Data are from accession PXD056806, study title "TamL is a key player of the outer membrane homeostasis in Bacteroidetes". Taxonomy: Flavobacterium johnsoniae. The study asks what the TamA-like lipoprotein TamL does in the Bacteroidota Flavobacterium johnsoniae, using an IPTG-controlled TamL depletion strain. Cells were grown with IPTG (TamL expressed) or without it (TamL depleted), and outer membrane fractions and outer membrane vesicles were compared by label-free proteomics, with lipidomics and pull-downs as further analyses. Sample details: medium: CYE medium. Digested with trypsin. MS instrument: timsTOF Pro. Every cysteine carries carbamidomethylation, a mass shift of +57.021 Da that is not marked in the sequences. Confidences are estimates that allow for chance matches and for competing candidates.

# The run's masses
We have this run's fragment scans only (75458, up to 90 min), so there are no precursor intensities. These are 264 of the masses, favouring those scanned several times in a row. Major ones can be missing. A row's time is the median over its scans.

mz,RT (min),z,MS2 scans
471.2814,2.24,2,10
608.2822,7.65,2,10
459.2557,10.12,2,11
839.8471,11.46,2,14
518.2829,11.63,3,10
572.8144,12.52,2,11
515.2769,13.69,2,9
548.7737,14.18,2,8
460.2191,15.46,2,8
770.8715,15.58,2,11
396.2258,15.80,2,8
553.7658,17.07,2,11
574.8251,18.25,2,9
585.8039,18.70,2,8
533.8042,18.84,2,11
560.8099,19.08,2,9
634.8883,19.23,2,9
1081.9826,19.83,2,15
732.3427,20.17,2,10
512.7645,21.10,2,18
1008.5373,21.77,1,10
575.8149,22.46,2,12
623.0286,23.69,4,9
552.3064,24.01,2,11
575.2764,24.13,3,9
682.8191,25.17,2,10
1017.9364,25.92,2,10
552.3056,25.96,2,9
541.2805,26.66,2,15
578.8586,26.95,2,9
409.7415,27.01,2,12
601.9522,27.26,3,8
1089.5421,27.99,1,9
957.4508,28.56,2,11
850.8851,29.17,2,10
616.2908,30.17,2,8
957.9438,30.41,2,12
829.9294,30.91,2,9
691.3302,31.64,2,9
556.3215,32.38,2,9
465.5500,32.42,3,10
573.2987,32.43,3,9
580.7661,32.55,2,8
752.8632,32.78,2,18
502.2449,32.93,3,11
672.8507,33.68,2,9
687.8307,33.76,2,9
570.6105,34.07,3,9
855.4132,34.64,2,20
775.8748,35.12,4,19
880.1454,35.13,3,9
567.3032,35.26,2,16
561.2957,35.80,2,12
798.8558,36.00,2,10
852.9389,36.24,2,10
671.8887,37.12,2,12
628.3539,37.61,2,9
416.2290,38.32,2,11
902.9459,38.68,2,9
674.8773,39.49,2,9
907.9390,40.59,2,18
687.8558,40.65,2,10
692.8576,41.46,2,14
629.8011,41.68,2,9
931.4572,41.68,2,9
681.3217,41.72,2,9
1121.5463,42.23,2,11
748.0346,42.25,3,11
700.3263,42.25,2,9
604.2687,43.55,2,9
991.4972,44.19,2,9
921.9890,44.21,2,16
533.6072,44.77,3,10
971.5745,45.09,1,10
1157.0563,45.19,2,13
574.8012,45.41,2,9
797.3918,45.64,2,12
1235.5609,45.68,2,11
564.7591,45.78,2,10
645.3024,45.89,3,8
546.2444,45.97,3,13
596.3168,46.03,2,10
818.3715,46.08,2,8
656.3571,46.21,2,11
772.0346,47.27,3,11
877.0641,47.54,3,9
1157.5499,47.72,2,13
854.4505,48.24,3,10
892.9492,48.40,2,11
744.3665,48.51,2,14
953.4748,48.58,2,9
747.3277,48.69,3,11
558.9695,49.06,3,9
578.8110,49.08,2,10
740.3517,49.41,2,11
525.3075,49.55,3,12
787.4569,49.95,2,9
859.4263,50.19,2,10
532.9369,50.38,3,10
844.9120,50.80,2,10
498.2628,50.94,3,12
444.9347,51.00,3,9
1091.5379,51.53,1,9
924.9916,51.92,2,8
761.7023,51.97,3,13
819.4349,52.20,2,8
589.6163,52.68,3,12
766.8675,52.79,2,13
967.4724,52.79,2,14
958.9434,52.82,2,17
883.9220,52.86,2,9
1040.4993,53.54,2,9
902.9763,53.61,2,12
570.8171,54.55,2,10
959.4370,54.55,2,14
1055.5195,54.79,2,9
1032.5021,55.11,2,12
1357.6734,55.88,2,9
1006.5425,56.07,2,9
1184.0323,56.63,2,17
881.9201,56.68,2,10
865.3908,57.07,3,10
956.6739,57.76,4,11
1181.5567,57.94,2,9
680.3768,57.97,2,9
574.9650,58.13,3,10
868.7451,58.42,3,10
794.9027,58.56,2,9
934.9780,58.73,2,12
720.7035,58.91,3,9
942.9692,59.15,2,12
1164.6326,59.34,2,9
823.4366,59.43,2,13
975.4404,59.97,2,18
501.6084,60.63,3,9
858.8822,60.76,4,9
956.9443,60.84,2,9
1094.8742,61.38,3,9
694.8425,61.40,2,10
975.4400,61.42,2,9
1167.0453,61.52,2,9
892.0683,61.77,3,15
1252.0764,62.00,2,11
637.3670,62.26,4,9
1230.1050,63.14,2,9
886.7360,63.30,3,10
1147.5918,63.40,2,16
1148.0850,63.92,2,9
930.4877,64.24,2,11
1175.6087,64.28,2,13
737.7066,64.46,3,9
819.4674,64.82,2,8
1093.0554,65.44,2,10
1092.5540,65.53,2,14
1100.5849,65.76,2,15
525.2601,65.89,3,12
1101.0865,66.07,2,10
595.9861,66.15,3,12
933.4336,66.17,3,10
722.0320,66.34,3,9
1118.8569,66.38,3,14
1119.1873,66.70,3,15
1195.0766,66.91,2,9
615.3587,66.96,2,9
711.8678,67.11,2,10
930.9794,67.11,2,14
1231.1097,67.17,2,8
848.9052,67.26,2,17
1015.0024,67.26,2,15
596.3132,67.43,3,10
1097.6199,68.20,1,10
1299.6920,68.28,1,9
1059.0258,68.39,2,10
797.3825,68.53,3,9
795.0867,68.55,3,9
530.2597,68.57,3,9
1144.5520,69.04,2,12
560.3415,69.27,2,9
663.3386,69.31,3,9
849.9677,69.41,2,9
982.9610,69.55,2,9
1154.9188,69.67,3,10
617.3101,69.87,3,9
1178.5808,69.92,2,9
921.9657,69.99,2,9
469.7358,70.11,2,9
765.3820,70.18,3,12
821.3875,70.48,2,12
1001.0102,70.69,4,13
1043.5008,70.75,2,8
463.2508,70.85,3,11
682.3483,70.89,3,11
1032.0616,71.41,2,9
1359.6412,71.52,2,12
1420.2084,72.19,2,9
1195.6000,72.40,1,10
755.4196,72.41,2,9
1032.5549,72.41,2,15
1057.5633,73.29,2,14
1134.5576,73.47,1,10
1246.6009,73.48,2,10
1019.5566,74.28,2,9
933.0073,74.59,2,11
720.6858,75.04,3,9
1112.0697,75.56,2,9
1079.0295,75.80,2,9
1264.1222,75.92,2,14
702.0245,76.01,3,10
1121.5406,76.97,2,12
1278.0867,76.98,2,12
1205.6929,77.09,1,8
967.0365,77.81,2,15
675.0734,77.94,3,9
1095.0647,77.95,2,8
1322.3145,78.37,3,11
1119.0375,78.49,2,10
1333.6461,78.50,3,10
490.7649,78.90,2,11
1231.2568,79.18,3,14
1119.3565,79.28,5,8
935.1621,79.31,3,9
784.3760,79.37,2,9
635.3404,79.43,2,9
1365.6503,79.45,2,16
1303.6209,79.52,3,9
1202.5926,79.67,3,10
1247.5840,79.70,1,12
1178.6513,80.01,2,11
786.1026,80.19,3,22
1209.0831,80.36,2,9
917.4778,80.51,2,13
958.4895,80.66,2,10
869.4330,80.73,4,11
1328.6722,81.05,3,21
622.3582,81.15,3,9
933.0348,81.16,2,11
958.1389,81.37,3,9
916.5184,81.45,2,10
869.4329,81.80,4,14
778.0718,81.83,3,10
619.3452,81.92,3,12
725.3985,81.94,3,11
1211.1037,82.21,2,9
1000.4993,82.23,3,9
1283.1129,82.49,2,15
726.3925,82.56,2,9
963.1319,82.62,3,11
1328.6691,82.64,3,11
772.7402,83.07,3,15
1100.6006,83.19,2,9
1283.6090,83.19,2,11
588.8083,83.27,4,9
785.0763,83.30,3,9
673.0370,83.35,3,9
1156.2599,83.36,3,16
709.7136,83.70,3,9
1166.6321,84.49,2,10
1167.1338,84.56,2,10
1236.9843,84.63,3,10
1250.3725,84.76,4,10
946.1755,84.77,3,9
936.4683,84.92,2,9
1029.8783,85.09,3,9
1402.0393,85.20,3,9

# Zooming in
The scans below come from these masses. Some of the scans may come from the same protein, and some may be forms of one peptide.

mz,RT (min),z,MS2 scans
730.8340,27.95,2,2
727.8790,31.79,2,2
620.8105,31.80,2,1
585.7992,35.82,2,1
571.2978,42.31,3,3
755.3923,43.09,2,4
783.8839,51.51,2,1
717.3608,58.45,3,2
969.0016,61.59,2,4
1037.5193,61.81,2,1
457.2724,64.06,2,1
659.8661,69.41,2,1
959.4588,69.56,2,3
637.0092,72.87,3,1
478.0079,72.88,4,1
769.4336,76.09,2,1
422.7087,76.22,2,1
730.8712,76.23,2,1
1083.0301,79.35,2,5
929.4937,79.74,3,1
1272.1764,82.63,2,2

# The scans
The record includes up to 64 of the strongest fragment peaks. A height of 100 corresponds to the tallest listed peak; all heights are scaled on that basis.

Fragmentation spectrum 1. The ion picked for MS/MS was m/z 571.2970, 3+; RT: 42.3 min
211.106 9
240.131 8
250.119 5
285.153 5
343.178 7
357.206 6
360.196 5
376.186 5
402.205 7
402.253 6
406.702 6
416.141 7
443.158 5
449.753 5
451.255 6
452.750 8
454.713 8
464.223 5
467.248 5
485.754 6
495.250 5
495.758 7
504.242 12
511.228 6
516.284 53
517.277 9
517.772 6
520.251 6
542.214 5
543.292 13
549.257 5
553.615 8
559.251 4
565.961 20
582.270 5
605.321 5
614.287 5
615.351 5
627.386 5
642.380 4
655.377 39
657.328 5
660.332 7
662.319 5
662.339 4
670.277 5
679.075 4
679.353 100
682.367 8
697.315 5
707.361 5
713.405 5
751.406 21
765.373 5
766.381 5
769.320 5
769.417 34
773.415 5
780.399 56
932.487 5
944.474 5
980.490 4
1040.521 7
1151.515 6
Ion assignments: y3 at 402.253, y4 at 516.284, y5 at 679.353, y6 at 780.399, b7 at 655.377, b8 at 769.417, b9 at 932.487, b10 2+ at 517.277, y5-NH3 at 662.319, y8-H2O 2+ at 520.251, b2-H2O at 240.131, b8-H2O at 751.406, a7 at 627.386
Possible peptides: {"KEVGAGLNYTYNNLR": 0.90}
Source protein: Outer membrane receptor proteins, mostly Fe transport (SAMN05444388_101690, A0A1M5H4G5)

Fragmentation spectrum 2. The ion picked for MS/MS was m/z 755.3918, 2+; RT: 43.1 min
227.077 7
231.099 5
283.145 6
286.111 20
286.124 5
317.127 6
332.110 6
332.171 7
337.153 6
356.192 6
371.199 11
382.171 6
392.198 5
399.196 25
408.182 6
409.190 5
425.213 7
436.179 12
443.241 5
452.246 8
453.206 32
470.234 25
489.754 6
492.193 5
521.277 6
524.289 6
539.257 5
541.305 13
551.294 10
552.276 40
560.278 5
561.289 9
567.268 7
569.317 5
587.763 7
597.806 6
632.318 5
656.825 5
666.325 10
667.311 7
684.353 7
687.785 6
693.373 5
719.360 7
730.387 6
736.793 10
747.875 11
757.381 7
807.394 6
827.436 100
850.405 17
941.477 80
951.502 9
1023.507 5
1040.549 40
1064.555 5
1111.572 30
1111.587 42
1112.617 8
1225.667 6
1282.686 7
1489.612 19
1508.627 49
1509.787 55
Ion assignments: y5 at 560.278, y7 at 730.387, y8 at 827.436, y9 at 941.477, y10 at 1040.549, y11 at 1111.587, b3 at 286.111, b4 at 399.196, b5 at 470.234, b11 at 1064.555, y10-NH3 at 1023.507, b4-NH3 at 382.171, b5-NH3 at 453.206, b6-H2O at 551.294, b6-NH3 at 552.276, b7-NH3 at 666.325, internal-NGLA at 356.192
Possible peptides: {"NNGLAVNPAVNDVGR": 0.99}
Source protein: Cytochrome c peroxidase (SAMN05444388_102589, A0A1M6WM85)

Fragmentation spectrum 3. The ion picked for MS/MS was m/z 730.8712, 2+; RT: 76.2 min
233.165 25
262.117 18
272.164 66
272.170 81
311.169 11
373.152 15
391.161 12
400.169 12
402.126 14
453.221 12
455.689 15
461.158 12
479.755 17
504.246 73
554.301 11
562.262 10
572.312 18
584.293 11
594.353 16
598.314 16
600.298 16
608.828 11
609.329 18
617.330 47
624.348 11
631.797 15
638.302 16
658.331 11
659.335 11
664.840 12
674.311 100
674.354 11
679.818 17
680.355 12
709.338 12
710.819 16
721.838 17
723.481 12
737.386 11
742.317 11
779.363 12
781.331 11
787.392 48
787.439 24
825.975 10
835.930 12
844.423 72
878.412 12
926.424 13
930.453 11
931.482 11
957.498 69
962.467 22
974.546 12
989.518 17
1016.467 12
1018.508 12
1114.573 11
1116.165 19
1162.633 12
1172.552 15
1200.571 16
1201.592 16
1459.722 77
Ion assignments: y2 at 272.170, y6 at 674.311, y7 at 787.392, y8 at 844.423, y9 at 957.498, y11 at 1200.571, b4 at 504.246, b5 at 617.330, b6 at 674.354, b7 at 787.439, b5-NH3 at 600.298, b11-NH3 at 1172.552, a2 at 233.165, internal-FN at 262.117, internal-FNE-H2O at 373.152, internal-FNE at 391.161
Possible peptides: {"LFNEIGLTEGDPR": 0.99}
Source protein: Outer membrane receptor proteins, mostly Fe transport (SAMN05444388_101690, A0A1M5H4G5)

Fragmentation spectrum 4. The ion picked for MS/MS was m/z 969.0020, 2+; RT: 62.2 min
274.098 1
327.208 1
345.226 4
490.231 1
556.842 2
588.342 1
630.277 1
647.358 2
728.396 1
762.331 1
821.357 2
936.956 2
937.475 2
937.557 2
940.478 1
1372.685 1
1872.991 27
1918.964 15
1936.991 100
Ion assignments: y3 at 345.226, y10 2+ at 588.342, b8 at 762.331, b7-NH3 at 630.277, prec at 1936.991
Possible peptides: {"QTTSAASDVFM(+15.99)ARPILGR": 0.60}
Source protein: Outer membrane receptor proteins, mostly Fe transport (SAMN05444388_101690, A0A1M5H4G5), if the peptide is right

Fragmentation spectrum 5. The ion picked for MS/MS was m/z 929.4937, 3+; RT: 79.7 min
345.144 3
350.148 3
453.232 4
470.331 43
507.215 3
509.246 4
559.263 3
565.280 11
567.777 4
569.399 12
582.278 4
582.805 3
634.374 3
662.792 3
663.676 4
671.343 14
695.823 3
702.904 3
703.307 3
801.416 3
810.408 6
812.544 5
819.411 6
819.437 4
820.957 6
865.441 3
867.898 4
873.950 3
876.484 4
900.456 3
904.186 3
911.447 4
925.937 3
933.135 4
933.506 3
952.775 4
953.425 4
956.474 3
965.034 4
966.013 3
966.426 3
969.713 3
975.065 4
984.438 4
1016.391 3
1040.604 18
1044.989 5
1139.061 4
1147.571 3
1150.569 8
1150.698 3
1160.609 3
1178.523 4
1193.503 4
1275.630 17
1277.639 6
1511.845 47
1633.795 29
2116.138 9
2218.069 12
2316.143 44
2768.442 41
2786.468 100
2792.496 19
Ion assignments: y4 at 470.331, y5 at 569.399, y9 at 1040.604, y11 2+ at 634.374, y13 at 1511.845, y18 at 2116.138, b6 at 671.343, b10 at 1147.571, b11 at 1275.630, b14 at 1633.795, b15 2+ at 873.950, b19 at 2218.069, b10-H2O 2+ at 565.280, b15-NH3 2+ at 865.441, b20-NH3 2+ at 1150.569, prec at 2786.468
Possible peptides: {"SRNEAIFLSEQPFNLNDEIVPLIK": 0.90}
Source protein: Nucleoid-associated protein (SAMN05444388_102499, A0A1M5JEX9)

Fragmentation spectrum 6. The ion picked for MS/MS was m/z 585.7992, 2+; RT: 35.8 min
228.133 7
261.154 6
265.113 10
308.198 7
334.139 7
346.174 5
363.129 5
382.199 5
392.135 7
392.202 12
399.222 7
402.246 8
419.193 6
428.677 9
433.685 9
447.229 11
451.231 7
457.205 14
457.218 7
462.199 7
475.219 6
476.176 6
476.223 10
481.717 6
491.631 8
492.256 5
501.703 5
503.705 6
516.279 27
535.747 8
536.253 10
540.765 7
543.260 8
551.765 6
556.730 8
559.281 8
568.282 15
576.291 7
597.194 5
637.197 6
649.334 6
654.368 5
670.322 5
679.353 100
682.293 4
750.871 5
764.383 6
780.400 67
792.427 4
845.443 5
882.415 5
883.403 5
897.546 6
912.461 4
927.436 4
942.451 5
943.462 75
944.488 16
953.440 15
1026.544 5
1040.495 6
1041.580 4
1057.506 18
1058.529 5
Against scan 1, the neutral mass is about 541.29 Da lighter. The peaks in common include that scan's y3, y5 and y6. Shifted by that mass: that scan's b8 to 228.133 (b2 here).
Ion assignments: y3 at 402.246, y5 at 679.353, y6 at 780.400, y7 at 943.462, y8 at 1057.506, b2 at 228.133, b4-NH3 at 475.219
Possible peptides: {"LNYTYNNLR": 0.99}
Source protein: Outer membrane receptor proteins, mostly Fe transport (SAMN05444388_101690, A0A1M5H4G5)

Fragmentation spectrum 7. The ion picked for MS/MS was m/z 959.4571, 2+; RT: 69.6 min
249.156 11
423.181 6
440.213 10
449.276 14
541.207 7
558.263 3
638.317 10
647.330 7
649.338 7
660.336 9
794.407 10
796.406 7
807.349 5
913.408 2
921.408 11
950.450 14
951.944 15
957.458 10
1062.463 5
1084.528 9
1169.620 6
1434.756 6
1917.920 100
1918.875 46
Ion assignments: y5 at 647.330, y6 at 794.407, y7 at 957.458, y9 at 1169.620, prec-H2O 2+ at 950.450, prec at 1917.920
Possible peptides: {"QMYYYLVYFNKEEK": 0.90}
Source protein: Nucleoid-associated protein (SAMN05444388_102499, A0A1M5JEX9)

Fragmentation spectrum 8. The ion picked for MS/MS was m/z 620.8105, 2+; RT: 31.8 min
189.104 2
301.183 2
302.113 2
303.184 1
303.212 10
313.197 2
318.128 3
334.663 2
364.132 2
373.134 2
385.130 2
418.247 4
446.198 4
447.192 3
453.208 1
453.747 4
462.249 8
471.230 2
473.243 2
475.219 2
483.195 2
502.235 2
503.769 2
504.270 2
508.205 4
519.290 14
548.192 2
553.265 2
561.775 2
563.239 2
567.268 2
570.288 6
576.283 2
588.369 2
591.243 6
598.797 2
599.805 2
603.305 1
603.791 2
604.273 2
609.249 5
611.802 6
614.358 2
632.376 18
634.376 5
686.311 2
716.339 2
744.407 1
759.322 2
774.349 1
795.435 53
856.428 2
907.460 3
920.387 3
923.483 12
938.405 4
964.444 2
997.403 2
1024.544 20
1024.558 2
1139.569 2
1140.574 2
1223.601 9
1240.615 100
Ion assignments: y2 at 303.212, y3 at 418.247, y4 at 519.290, y5 at 632.376, y6 at 795.435, y7 at 923.483, y7 2+ at 462.249, y8 at 1024.544, y9 at 1139.569, y9 2+ at 570.288, b3 at 318.128, b5 at 609.249, b8 at 938.405, y5-H2O at 614.358, y7-NH3 2+ at 453.747, y8-H2O 2+ at 503.769, y8-NH3 2+ at 504.270, y9-NH3 2+ at 561.775, b5-H2O at 591.243, b8-H2O at 920.387, prec-H2O 2+ at 611.802, prec at 1240.615, internal-DTQY at 508.205, y9 iso1 at 1140.574
Possible peptides: {"TDTQYLTDKR": 0.99}
Source protein: Cytochrome c peroxidase (SAMN05444388_102589, A0A1M6WM85)

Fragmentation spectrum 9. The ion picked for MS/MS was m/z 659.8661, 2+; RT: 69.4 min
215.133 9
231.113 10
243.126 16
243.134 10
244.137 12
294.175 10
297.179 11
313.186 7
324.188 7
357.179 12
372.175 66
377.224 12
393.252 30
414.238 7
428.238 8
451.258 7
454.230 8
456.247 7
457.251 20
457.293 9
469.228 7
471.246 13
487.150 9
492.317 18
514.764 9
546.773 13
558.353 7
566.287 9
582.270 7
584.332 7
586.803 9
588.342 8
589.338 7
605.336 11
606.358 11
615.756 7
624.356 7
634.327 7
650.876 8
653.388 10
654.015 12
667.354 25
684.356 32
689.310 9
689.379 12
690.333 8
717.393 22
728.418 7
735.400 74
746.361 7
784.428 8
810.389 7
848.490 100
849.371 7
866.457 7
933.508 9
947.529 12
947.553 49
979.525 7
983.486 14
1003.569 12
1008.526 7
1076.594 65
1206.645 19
Ion assignments: y3 at 393.252, y4 at 492.317, y5 at 606.358, y6 at 735.400, y7 at 848.490, y8 at 947.553, y9 at 1076.594, b2 at 243.134, b3 at 372.175, b4 at 471.246, b5 at 584.332, y5-NH3 at 589.338, y6-H2O at 717.393, b7-NH3 at 810.389, b9-NH3 at 1008.526, internal-NVV at 313.186, internal-IEN at 357.179, internal-VIEN at 456.247
Possible peptides: {"IEEVIENVVFK": 0.99}
Source protein: CBS domain-containing protein (SAMN05444388_110129, A0A1M5STL0)

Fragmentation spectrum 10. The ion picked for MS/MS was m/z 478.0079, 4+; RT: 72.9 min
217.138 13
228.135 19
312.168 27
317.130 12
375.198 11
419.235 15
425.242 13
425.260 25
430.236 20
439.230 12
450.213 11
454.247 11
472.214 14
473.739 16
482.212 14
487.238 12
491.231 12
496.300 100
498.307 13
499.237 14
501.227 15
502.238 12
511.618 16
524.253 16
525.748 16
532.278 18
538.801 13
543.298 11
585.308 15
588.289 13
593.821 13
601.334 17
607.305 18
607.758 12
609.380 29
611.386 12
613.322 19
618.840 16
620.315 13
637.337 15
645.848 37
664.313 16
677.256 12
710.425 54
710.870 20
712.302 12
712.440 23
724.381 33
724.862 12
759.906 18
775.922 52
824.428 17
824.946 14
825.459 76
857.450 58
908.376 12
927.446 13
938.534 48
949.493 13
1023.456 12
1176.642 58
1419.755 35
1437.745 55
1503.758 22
Ion assignments: y3 at 425.260, y4 at 496.300, y5 at 609.380, y6 at 710.425, y7 at 825.459, y8 at 938.534, y10 at 1176.642, y11 2+ at 645.848, y12 at 1437.745, y13 2+ at 775.922, y11-NH3 2+ at 637.337, y12-H2O at 1419.755, y12-NH3 2+ at 710.870, y14-NH3 2+ at 824.428, b4-H2O at 454.247, a2 at 217.138, internal-IN at 228.135, internal-NLF at 375.198
Possible peptides: {"MINLFNTHIDTLAIHR": 0.99}
Source protein: Nucleoid-associated protein (SAMN05444388_102499, A0A1M5JEX9)

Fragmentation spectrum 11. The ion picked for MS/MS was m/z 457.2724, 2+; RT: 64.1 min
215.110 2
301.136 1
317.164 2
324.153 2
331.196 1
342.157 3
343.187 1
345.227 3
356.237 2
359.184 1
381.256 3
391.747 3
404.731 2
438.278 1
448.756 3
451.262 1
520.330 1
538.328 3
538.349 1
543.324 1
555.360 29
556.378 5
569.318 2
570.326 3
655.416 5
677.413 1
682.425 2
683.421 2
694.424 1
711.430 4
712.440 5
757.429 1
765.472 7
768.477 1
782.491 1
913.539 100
Ion assignments: y3 at 345.227, y5 at 555.360, y6 2+ at 356.237, y7 at 782.491, y7 2+ at 391.747, b3 at 359.184, b5 at 569.318, y2-NH3 at 215.110, y5-NH3 at 538.328, y6-NH3 at 694.424, y7-NH3 at 765.472, b3-NH3 at 342.157, a3 at 331.196, prec-NH3 2+ at 448.756, prec at 913.539, internal-ARPI at 438.278
Possible peptides: {"MARPILGR": 0.98}
Source protein: Outer membrane receptor proteins, mostly Fe transport (SAMN05444388_101690, A0A1M5H4G5)

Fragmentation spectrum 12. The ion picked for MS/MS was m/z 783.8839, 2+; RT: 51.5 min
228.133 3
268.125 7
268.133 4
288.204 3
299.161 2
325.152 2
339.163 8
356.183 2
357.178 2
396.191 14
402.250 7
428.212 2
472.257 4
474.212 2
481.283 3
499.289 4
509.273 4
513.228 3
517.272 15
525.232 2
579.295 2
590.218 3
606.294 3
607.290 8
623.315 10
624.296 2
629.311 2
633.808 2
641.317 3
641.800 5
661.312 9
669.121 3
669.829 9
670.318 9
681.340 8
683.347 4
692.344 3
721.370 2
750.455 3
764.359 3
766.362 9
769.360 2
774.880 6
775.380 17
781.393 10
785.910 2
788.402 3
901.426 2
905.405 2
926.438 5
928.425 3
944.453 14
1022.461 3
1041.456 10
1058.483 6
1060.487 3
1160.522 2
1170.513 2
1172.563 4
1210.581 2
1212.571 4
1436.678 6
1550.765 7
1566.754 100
Ion assignments: y2 at 288.204, y3 at 402.250, y7 at 926.438, y10 at 1210.581, y12 2+ at 669.829, b4 at 357.178, b7 at 641.317, y8-H2O at 1022.461, y12-NH3 2+ at 661.312, b3-H2O at 268.133, b4-H2O at 339.163, b5-H2O at 396.191, b6-H2O at 509.273, b7-H2O at 623.315, b7-NH3 at 624.296, prec-H2O 2+ at 774.880, prec-NH3 2+ at 775.380, prec at 1566.754, internal-VGA at 228.133, internal-N(-17.03)NL at 325.152
Possible peptides: {"EVGAGLNYTYN(-17.03)NLR": 0.25, "EVGAGLN(-17.03)YTYNNLR": 0.10}
These differ only in where the modification sits.
Source protein: Outer membrane receptor proteins, mostly Fe transport (SAMN05444388_101690, A0A1M5H4G5), if the peptide is right

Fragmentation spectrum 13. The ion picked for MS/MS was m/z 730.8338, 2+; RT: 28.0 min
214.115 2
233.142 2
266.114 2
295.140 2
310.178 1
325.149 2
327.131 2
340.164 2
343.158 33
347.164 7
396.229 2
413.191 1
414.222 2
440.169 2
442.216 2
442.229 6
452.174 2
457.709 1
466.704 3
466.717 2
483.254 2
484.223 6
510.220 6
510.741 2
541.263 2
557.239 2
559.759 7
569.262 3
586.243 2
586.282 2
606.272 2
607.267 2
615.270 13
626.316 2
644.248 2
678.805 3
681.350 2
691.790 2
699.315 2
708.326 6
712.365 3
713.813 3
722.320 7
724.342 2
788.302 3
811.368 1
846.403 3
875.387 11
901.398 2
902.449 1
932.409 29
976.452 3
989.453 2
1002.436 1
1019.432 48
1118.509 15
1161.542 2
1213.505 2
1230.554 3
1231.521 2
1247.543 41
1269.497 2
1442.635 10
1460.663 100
Ion assignments: y3 at 347.164, y4 at 484.223, y5 at 615.270, y7 at 875.387, y8 at 932.409, y8 2+ at 466.704, y9 at 1019.432, y9 2+ at 510.220, y10 at 1118.509, y10 2+ at 559.759, y11 at 1247.543, b2 at 214.115, b3 at 343.158, b4 at 442.229, b6 at 586.282, b8 at 846.403, y8-H2O 2+ at 457.709, b3-H2O at 325.149, b6-NH3 at 569.262, b11-H2O 2+ at 606.272, b12-NH3 at 1269.497, prec-NH3 2+ at 722.320, prec at 1460.663, internal-PYMHD at 644.248
Possible peptides: {"NVEVSGPYMHDGR": 0.99}
Source protein: Cytochrome c peroxidase (SAMN05444388_102589, A0A1M6WM85)

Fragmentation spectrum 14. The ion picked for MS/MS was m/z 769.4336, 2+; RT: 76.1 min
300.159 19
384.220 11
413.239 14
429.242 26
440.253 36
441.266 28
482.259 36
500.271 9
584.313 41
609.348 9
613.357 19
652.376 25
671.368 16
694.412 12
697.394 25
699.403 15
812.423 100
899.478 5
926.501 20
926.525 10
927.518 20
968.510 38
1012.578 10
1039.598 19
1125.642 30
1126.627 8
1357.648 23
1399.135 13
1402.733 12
Ion assignments: y4 at 440.253, y6 at 584.313, y7 at 697.394, y8 at 812.423, y11 at 1125.642, b3 at 300.159, b4 at 413.239, b5 at 500.271, b6 at 613.357, b5-H2O at 482.259
Possible peptides: {"AVELSILDLGSPPAR": 0.99}
Source protein: CBS domain-containing protein (SAMN05444388_110129, A0A1M5STL0)

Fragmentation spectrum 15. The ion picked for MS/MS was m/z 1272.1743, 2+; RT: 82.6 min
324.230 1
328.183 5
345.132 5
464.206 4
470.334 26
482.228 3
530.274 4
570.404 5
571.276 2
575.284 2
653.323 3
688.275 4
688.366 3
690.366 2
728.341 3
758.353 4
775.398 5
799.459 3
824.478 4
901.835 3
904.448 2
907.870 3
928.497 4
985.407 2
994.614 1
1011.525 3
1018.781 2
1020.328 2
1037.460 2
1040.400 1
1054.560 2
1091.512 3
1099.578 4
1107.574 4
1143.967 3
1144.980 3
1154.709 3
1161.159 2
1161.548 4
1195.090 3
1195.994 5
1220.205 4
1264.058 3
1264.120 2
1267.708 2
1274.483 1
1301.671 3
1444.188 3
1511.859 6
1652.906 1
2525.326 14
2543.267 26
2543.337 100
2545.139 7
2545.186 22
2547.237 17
Relative to scan 5, the neutral mass is about 243.13 Da lighter. The peaks in common include that scan's y4 and y13. Moved by the same mass: that scan's b10 to 904.448 (b8 here).
Ion assignments: y4 at 470.334, y11 at 1267.708, y13 at 1511.859, y16 2+ at 928.497, b5 at 575.284, b6 at 688.366, b7 at 775.398, b8 at 904.448, prec at 2543.337
Possible peptides: {"NEAIFLSEQPFNLNDEIVPLIK": 0.90}
Source protein: Nucleoid-associated protein (SAMN05444388_102499, A0A1M5JEX9)

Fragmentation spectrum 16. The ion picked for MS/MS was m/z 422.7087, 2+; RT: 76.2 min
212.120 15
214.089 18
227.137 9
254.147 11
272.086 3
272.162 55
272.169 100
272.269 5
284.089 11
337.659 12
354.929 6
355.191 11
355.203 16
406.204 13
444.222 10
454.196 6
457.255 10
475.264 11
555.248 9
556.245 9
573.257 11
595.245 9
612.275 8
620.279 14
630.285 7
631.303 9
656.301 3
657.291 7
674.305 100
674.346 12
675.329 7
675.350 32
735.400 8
Ion assignments: y2 at 272.169, y4 at 444.222, y6 at 674.305, y6 2+ at 337.659, b3 at 272.162, b6 at 573.257, y5-NH3 at 556.245, y6-H2O at 656.301, y6-NH3 at 657.291, b3-H2O at 254.147, b6-H2O at 555.248
Possible peptides: {"GLTEGDPR": 0.85}
Source protein: Outer membrane receptor proteins, mostly Fe transport (SAMN05444388_101690, A0A1M5H4G5)

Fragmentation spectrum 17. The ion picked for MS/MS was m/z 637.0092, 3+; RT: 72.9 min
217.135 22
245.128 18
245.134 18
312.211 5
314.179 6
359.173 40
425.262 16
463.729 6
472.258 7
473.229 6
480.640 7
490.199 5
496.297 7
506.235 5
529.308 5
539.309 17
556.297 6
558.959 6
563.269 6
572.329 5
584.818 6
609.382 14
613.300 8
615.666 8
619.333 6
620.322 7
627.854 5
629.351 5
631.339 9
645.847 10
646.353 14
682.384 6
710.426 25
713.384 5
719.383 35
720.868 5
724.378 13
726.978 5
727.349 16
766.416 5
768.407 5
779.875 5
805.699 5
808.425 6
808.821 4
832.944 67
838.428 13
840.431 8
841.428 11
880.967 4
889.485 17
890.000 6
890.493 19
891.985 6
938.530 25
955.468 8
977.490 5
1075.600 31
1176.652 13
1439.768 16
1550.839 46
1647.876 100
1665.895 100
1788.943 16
Same neutral mass as scan 10, at another charge and at about the same time. The peaks in common include scan 10's y3, y4, y5, y6, y8, y10 and y11 2+.
Ion assignments: y3 at 425.262, y4 at 496.297, y5 at 609.382, y6 at 710.426, y8 at 938.530, y9 at 1075.600, y10 at 1176.652, y11 2+ at 645.847, y12 2+ at 719.383, y13 at 1550.839, y14 2+ at 832.944, y15 2+ at 889.485, b2 at 245.134, b3 at 359.173, b4 at 472.258, b5 at 619.333, y7-NH3 at 808.425, y15-NH3 2+ at 880.967, a2 at 217.135, prec-NH3 3+ at 631.339, y11 2+ iso1 at 646.353
Possible peptides: {"MINLFNTHIDTLAIHR": 0.99}
Source protein: Nucleoid-associated protein (SAMN05444388_102499, A0A1M5JEX9)

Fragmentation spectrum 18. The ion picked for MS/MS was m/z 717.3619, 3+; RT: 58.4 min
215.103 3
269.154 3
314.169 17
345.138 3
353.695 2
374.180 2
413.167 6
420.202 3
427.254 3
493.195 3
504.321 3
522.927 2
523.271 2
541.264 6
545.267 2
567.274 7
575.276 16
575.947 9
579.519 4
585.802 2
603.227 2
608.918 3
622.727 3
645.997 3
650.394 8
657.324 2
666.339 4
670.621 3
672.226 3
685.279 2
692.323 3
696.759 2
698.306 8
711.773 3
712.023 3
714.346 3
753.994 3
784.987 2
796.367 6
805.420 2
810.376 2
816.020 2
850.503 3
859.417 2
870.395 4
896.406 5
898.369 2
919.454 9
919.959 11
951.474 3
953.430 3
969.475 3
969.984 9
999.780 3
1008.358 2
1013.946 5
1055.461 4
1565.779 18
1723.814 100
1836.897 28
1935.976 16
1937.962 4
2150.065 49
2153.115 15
Ion assignments: y3 at 420.202, y4 at 567.274, y5 at 698.306, y8 at 1055.461, y14 at 1723.814, y15 at 1836.897, y16 at 1935.976, y16 3+ at 645.997, b2 at 215.103, b3 at 314.169, b4 at 427.254, b14-H2O at 1565.779, prec at 2150.065, internal-PAED at 413.167, internal-PAEDK at 541.264
Possible peptides: {"DVVLPAEDKKEEVMFMNR": 0.90}
Source protein: Nucleoid-associated protein (SAMN05444388_102499, A0A1M5JEX9)

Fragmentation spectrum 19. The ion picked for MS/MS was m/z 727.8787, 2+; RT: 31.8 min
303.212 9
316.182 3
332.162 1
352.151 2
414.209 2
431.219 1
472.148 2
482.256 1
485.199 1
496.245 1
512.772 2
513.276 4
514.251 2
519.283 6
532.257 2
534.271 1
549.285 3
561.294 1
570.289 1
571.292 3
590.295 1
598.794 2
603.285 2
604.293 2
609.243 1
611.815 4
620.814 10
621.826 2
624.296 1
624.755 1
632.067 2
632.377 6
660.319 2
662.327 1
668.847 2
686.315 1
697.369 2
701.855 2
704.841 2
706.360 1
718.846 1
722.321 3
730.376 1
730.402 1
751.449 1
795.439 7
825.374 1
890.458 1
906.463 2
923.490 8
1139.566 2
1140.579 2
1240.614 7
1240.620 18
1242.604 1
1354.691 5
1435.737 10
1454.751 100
Against scan 8, this peptide measures about 214.14 Da heavier. The peaks in common include scan 8's y2, y4, y5, y6, y7, y9 and y9 2+. Shifted by that mass: scan 8's b3 to 532.257 (b5 here).
Ion assignments: y2 at 303.212, y4 at 519.283, y5 at 632.377, y6 at 795.439, y7 at 923.490, y8 2+ at 512.772, y9 at 1139.566, y9 2+ at 570.289, y10 at 1240.614, y10 2+ at 620.814, b3 at 316.182, b4 at 431.219, b5 at 532.257, b6 at 660.319, y7-NH3 at 906.463, y10-H2O 2+ at 611.815, y11-NH3 2+ at 668.847, b5-H2O at 514.251, prec at 1454.751, y9 iso1 at 1140.579
Possible peptides: {"TLTDTQYLTDKR": 0.99}
Source protein: Cytochrome c peroxidase (SAMN05444388_102589, A0A1M6WM85)

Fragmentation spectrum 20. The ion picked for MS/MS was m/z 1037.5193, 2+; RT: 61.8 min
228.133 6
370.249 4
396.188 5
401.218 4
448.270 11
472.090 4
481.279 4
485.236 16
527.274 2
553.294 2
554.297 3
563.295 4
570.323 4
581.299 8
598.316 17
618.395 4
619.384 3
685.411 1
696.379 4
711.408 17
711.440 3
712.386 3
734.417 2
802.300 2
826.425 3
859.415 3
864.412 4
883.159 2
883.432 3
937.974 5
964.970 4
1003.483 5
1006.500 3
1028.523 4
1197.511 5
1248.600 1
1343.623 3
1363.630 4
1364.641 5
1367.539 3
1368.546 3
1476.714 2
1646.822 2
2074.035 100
Ion assignments: no ion series assigned
Possible peptides: none found

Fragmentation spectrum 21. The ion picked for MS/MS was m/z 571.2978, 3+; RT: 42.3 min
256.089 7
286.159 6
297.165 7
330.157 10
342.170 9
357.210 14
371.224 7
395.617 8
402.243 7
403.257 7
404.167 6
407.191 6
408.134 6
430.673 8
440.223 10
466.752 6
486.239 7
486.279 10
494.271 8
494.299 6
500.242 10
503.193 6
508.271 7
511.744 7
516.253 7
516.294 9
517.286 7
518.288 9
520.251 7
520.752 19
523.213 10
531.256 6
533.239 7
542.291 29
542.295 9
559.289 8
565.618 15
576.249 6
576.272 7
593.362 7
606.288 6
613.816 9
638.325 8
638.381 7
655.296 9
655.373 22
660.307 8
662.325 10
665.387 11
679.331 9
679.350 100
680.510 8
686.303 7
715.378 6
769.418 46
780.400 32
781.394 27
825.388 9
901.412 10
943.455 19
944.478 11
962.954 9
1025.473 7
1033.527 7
Same precursor as scan 1 and at about the same time. Shared peaks include scan 1's b7, b8, y3, y4, y5 and y6.
Ion assignments: y3 at 402.243, y4 at 516.294, y5 at 679.350, y6 at 780.400, y7 at 943.455, b3 at 357.210, b6 at 542.295, b7 at 655.373, b8 at 769.418, b9 2+ at 466.752, b10 at 1033.527, y5-NH3 at 662.325, y8-H2O 2+ at 520.251, y8-NH3 2+ at 520.752, b10-H2O 2+ at 508.271, prec-NH3 3+ at 565.618
Possible peptides: {"KEVGAGLNYTYNNLR": 0.99}
Source protein: Outer membrane receptor proteins, mostly Fe transport (SAMN05444388_101690, A0A1M5H4G5)

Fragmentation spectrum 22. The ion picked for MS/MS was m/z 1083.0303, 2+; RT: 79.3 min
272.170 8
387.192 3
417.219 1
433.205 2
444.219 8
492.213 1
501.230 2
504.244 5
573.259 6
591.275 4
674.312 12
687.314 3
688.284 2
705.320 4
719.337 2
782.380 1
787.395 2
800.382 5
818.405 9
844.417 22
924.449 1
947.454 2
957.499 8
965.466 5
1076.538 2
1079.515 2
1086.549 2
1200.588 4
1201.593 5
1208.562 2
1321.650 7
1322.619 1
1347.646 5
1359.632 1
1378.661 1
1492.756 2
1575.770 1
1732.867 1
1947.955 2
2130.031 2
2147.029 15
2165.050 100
Against scan 3, this peptide measures about 704.32 Da heavier. Shared peaks include scan 3's y2, y6, y7, y8, y9 and y11. Shifted by that mass: scan 3's b4 to 1208.562 (b11 here), b5 to 1321.650 (b12 here), b6 to 1378.661 (b13 here).
Ion assignments: y2 at 272.170, y3 at 387.192, y4 at 444.219, y5 at 573.259, y6 at 674.312, y7 at 787.395, y8 at 844.417, y9 at 957.499, y10 at 1086.549, y11 at 1200.588, y12 at 1347.646, y16 at 1732.867, y17 2+ at 924.449, b4 at 433.205, b5 at 504.244, b6 at 591.275, b7 at 705.320, b8 at 818.405, b9 at 965.466, b10 at 1079.515, b11 at 1208.562, b12 at 1321.650, b13 at 1378.661, b7-H2O at 687.314, b7-NH3 at 688.284, b8-H2O at 800.382, b9-H2O at 947.454, b15-NH3 at 1575.770, prec at 2165.050, y11 iso1 at 1201.593
Possible peptides: {"FAVDASNLFNEIGLTEGDPR": 0.99}
Source protein: Outer membrane receptor proteins, mostly Fe transport (SAMN05444388_101690, A0A1M5H4G5)

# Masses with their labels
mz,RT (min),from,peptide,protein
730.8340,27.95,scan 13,NVEVSGPYMHDGR,Cytochrome c peroxidase (A0A1M6WM85)
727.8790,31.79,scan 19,TLTDTQYLTDKR,Cytochrome c peroxidase (A0A1M6WM85)
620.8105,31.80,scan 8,TDTQYLTDKR,Cytochrome c peroxidase (A0A1M6WM85)
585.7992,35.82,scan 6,LNYTYNNLR,"Outer membrane receptor proteins, mostly Fe transport (A0A1M5H4G5)"
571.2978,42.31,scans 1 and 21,KEVGAGLNYTYNNLR,"Outer membrane receptor proteins, mostly Fe transport (A0A1M5H4G5)"
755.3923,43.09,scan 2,NNGLAVNPAVNDVGR,Cytochrome c peroxidase (A0A1M6WM85)
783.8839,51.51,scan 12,EVGAGLNYTYN(-17.03)NLR (only a guess),"Outer membrane receptor proteins, mostly Fe transport (A0A1M5H4G5), if the peptide is right"
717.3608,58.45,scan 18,DVVLPAEDKKEEVMFMNR,Nucleoid-associated protein (A0A1M5JEX9)
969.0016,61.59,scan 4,QTTSAASDVFM(+15.99)ARPILGR (uncertain),"Outer membrane receptor proteins, mostly Fe transport (A0A1M5H4G5), if the peptide is right"
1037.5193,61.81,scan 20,unknown,-
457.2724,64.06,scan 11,MARPILGR,"Outer membrane receptor proteins, mostly Fe transport (A0A1M5H4G5)"
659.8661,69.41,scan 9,IEEVIENVVFK,CBS domain-containing protein (A0A1M5STL0)
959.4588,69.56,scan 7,QMYYYLVYFNKEEK,Nucleoid-associated protein (A0A1M5JEX9)
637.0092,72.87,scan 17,MINLFNTHIDTLAIHR,Nucleoid-associated protein (A0A1M5JEX9)
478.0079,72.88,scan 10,MINLFNTHIDTLAIHR,Nucleoid-associated protein (A0A1M5JEX9)
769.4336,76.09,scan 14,AVELSILDLGSPPAR,CBS domain-containing protein (A0A1M5STL0)
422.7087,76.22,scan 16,GLTEGDPR,"Outer membrane receptor proteins, mostly Fe transport (A0A1M5H4G5)"
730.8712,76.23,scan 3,LFNEIGLTEGDPR,"Outer membrane receptor proteins, mostly Fe transport (A0A1M5H4G5)"
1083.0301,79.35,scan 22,FAVDASNLFNEIGLTEGDPR,"Outer membrane receptor proteins, mostly Fe transport (A0A1M5H4G5)"
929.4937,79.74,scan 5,SRNEAIFLSEQPFNLNDEIVPLIK,Nucleoid-associated protein (A0A1M5JEX9)
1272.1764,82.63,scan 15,NEAIFLSEQPFNLNDEIVPLIK,Nucleoid-associated protein (A0A1M5JEX9)

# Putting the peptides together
- Scans 1, 3, 6, 11, 16, 21 and 22: 6 peptides of Outer membrane receptor proteins, mostly Fe transport (SAMN05444388_101690, A0A1M5H4G5). These scans cover residues 817-851 and 862-869 of its 879 residues. Scans 4 and 12 may belong here too.
- Scans 2, 8, 13 and 19: 4 peptides of Cytochrome c peroxidase (SAMN05444388_102589, A0A1M6WM85). These scans cover residues 237-251, 271-283 and 332-343 of its 347 residues.
- Scans 5, 7, 10, 15, 17 and 18: 5 peptides of Nucleoid-associated protein (SAMN05444388_102499, A0A1M5JEX9). These scans cover residues 1-16, 21-44, 223-240 and 338-351 of its 352 residues.
- Scans 9 and 14: 2 peptides of CBS domain-containing protein (SAMN05444388_110129, A0A1M5STL0). These scans cover residues 348-362 and 474-484 of its 637 residues.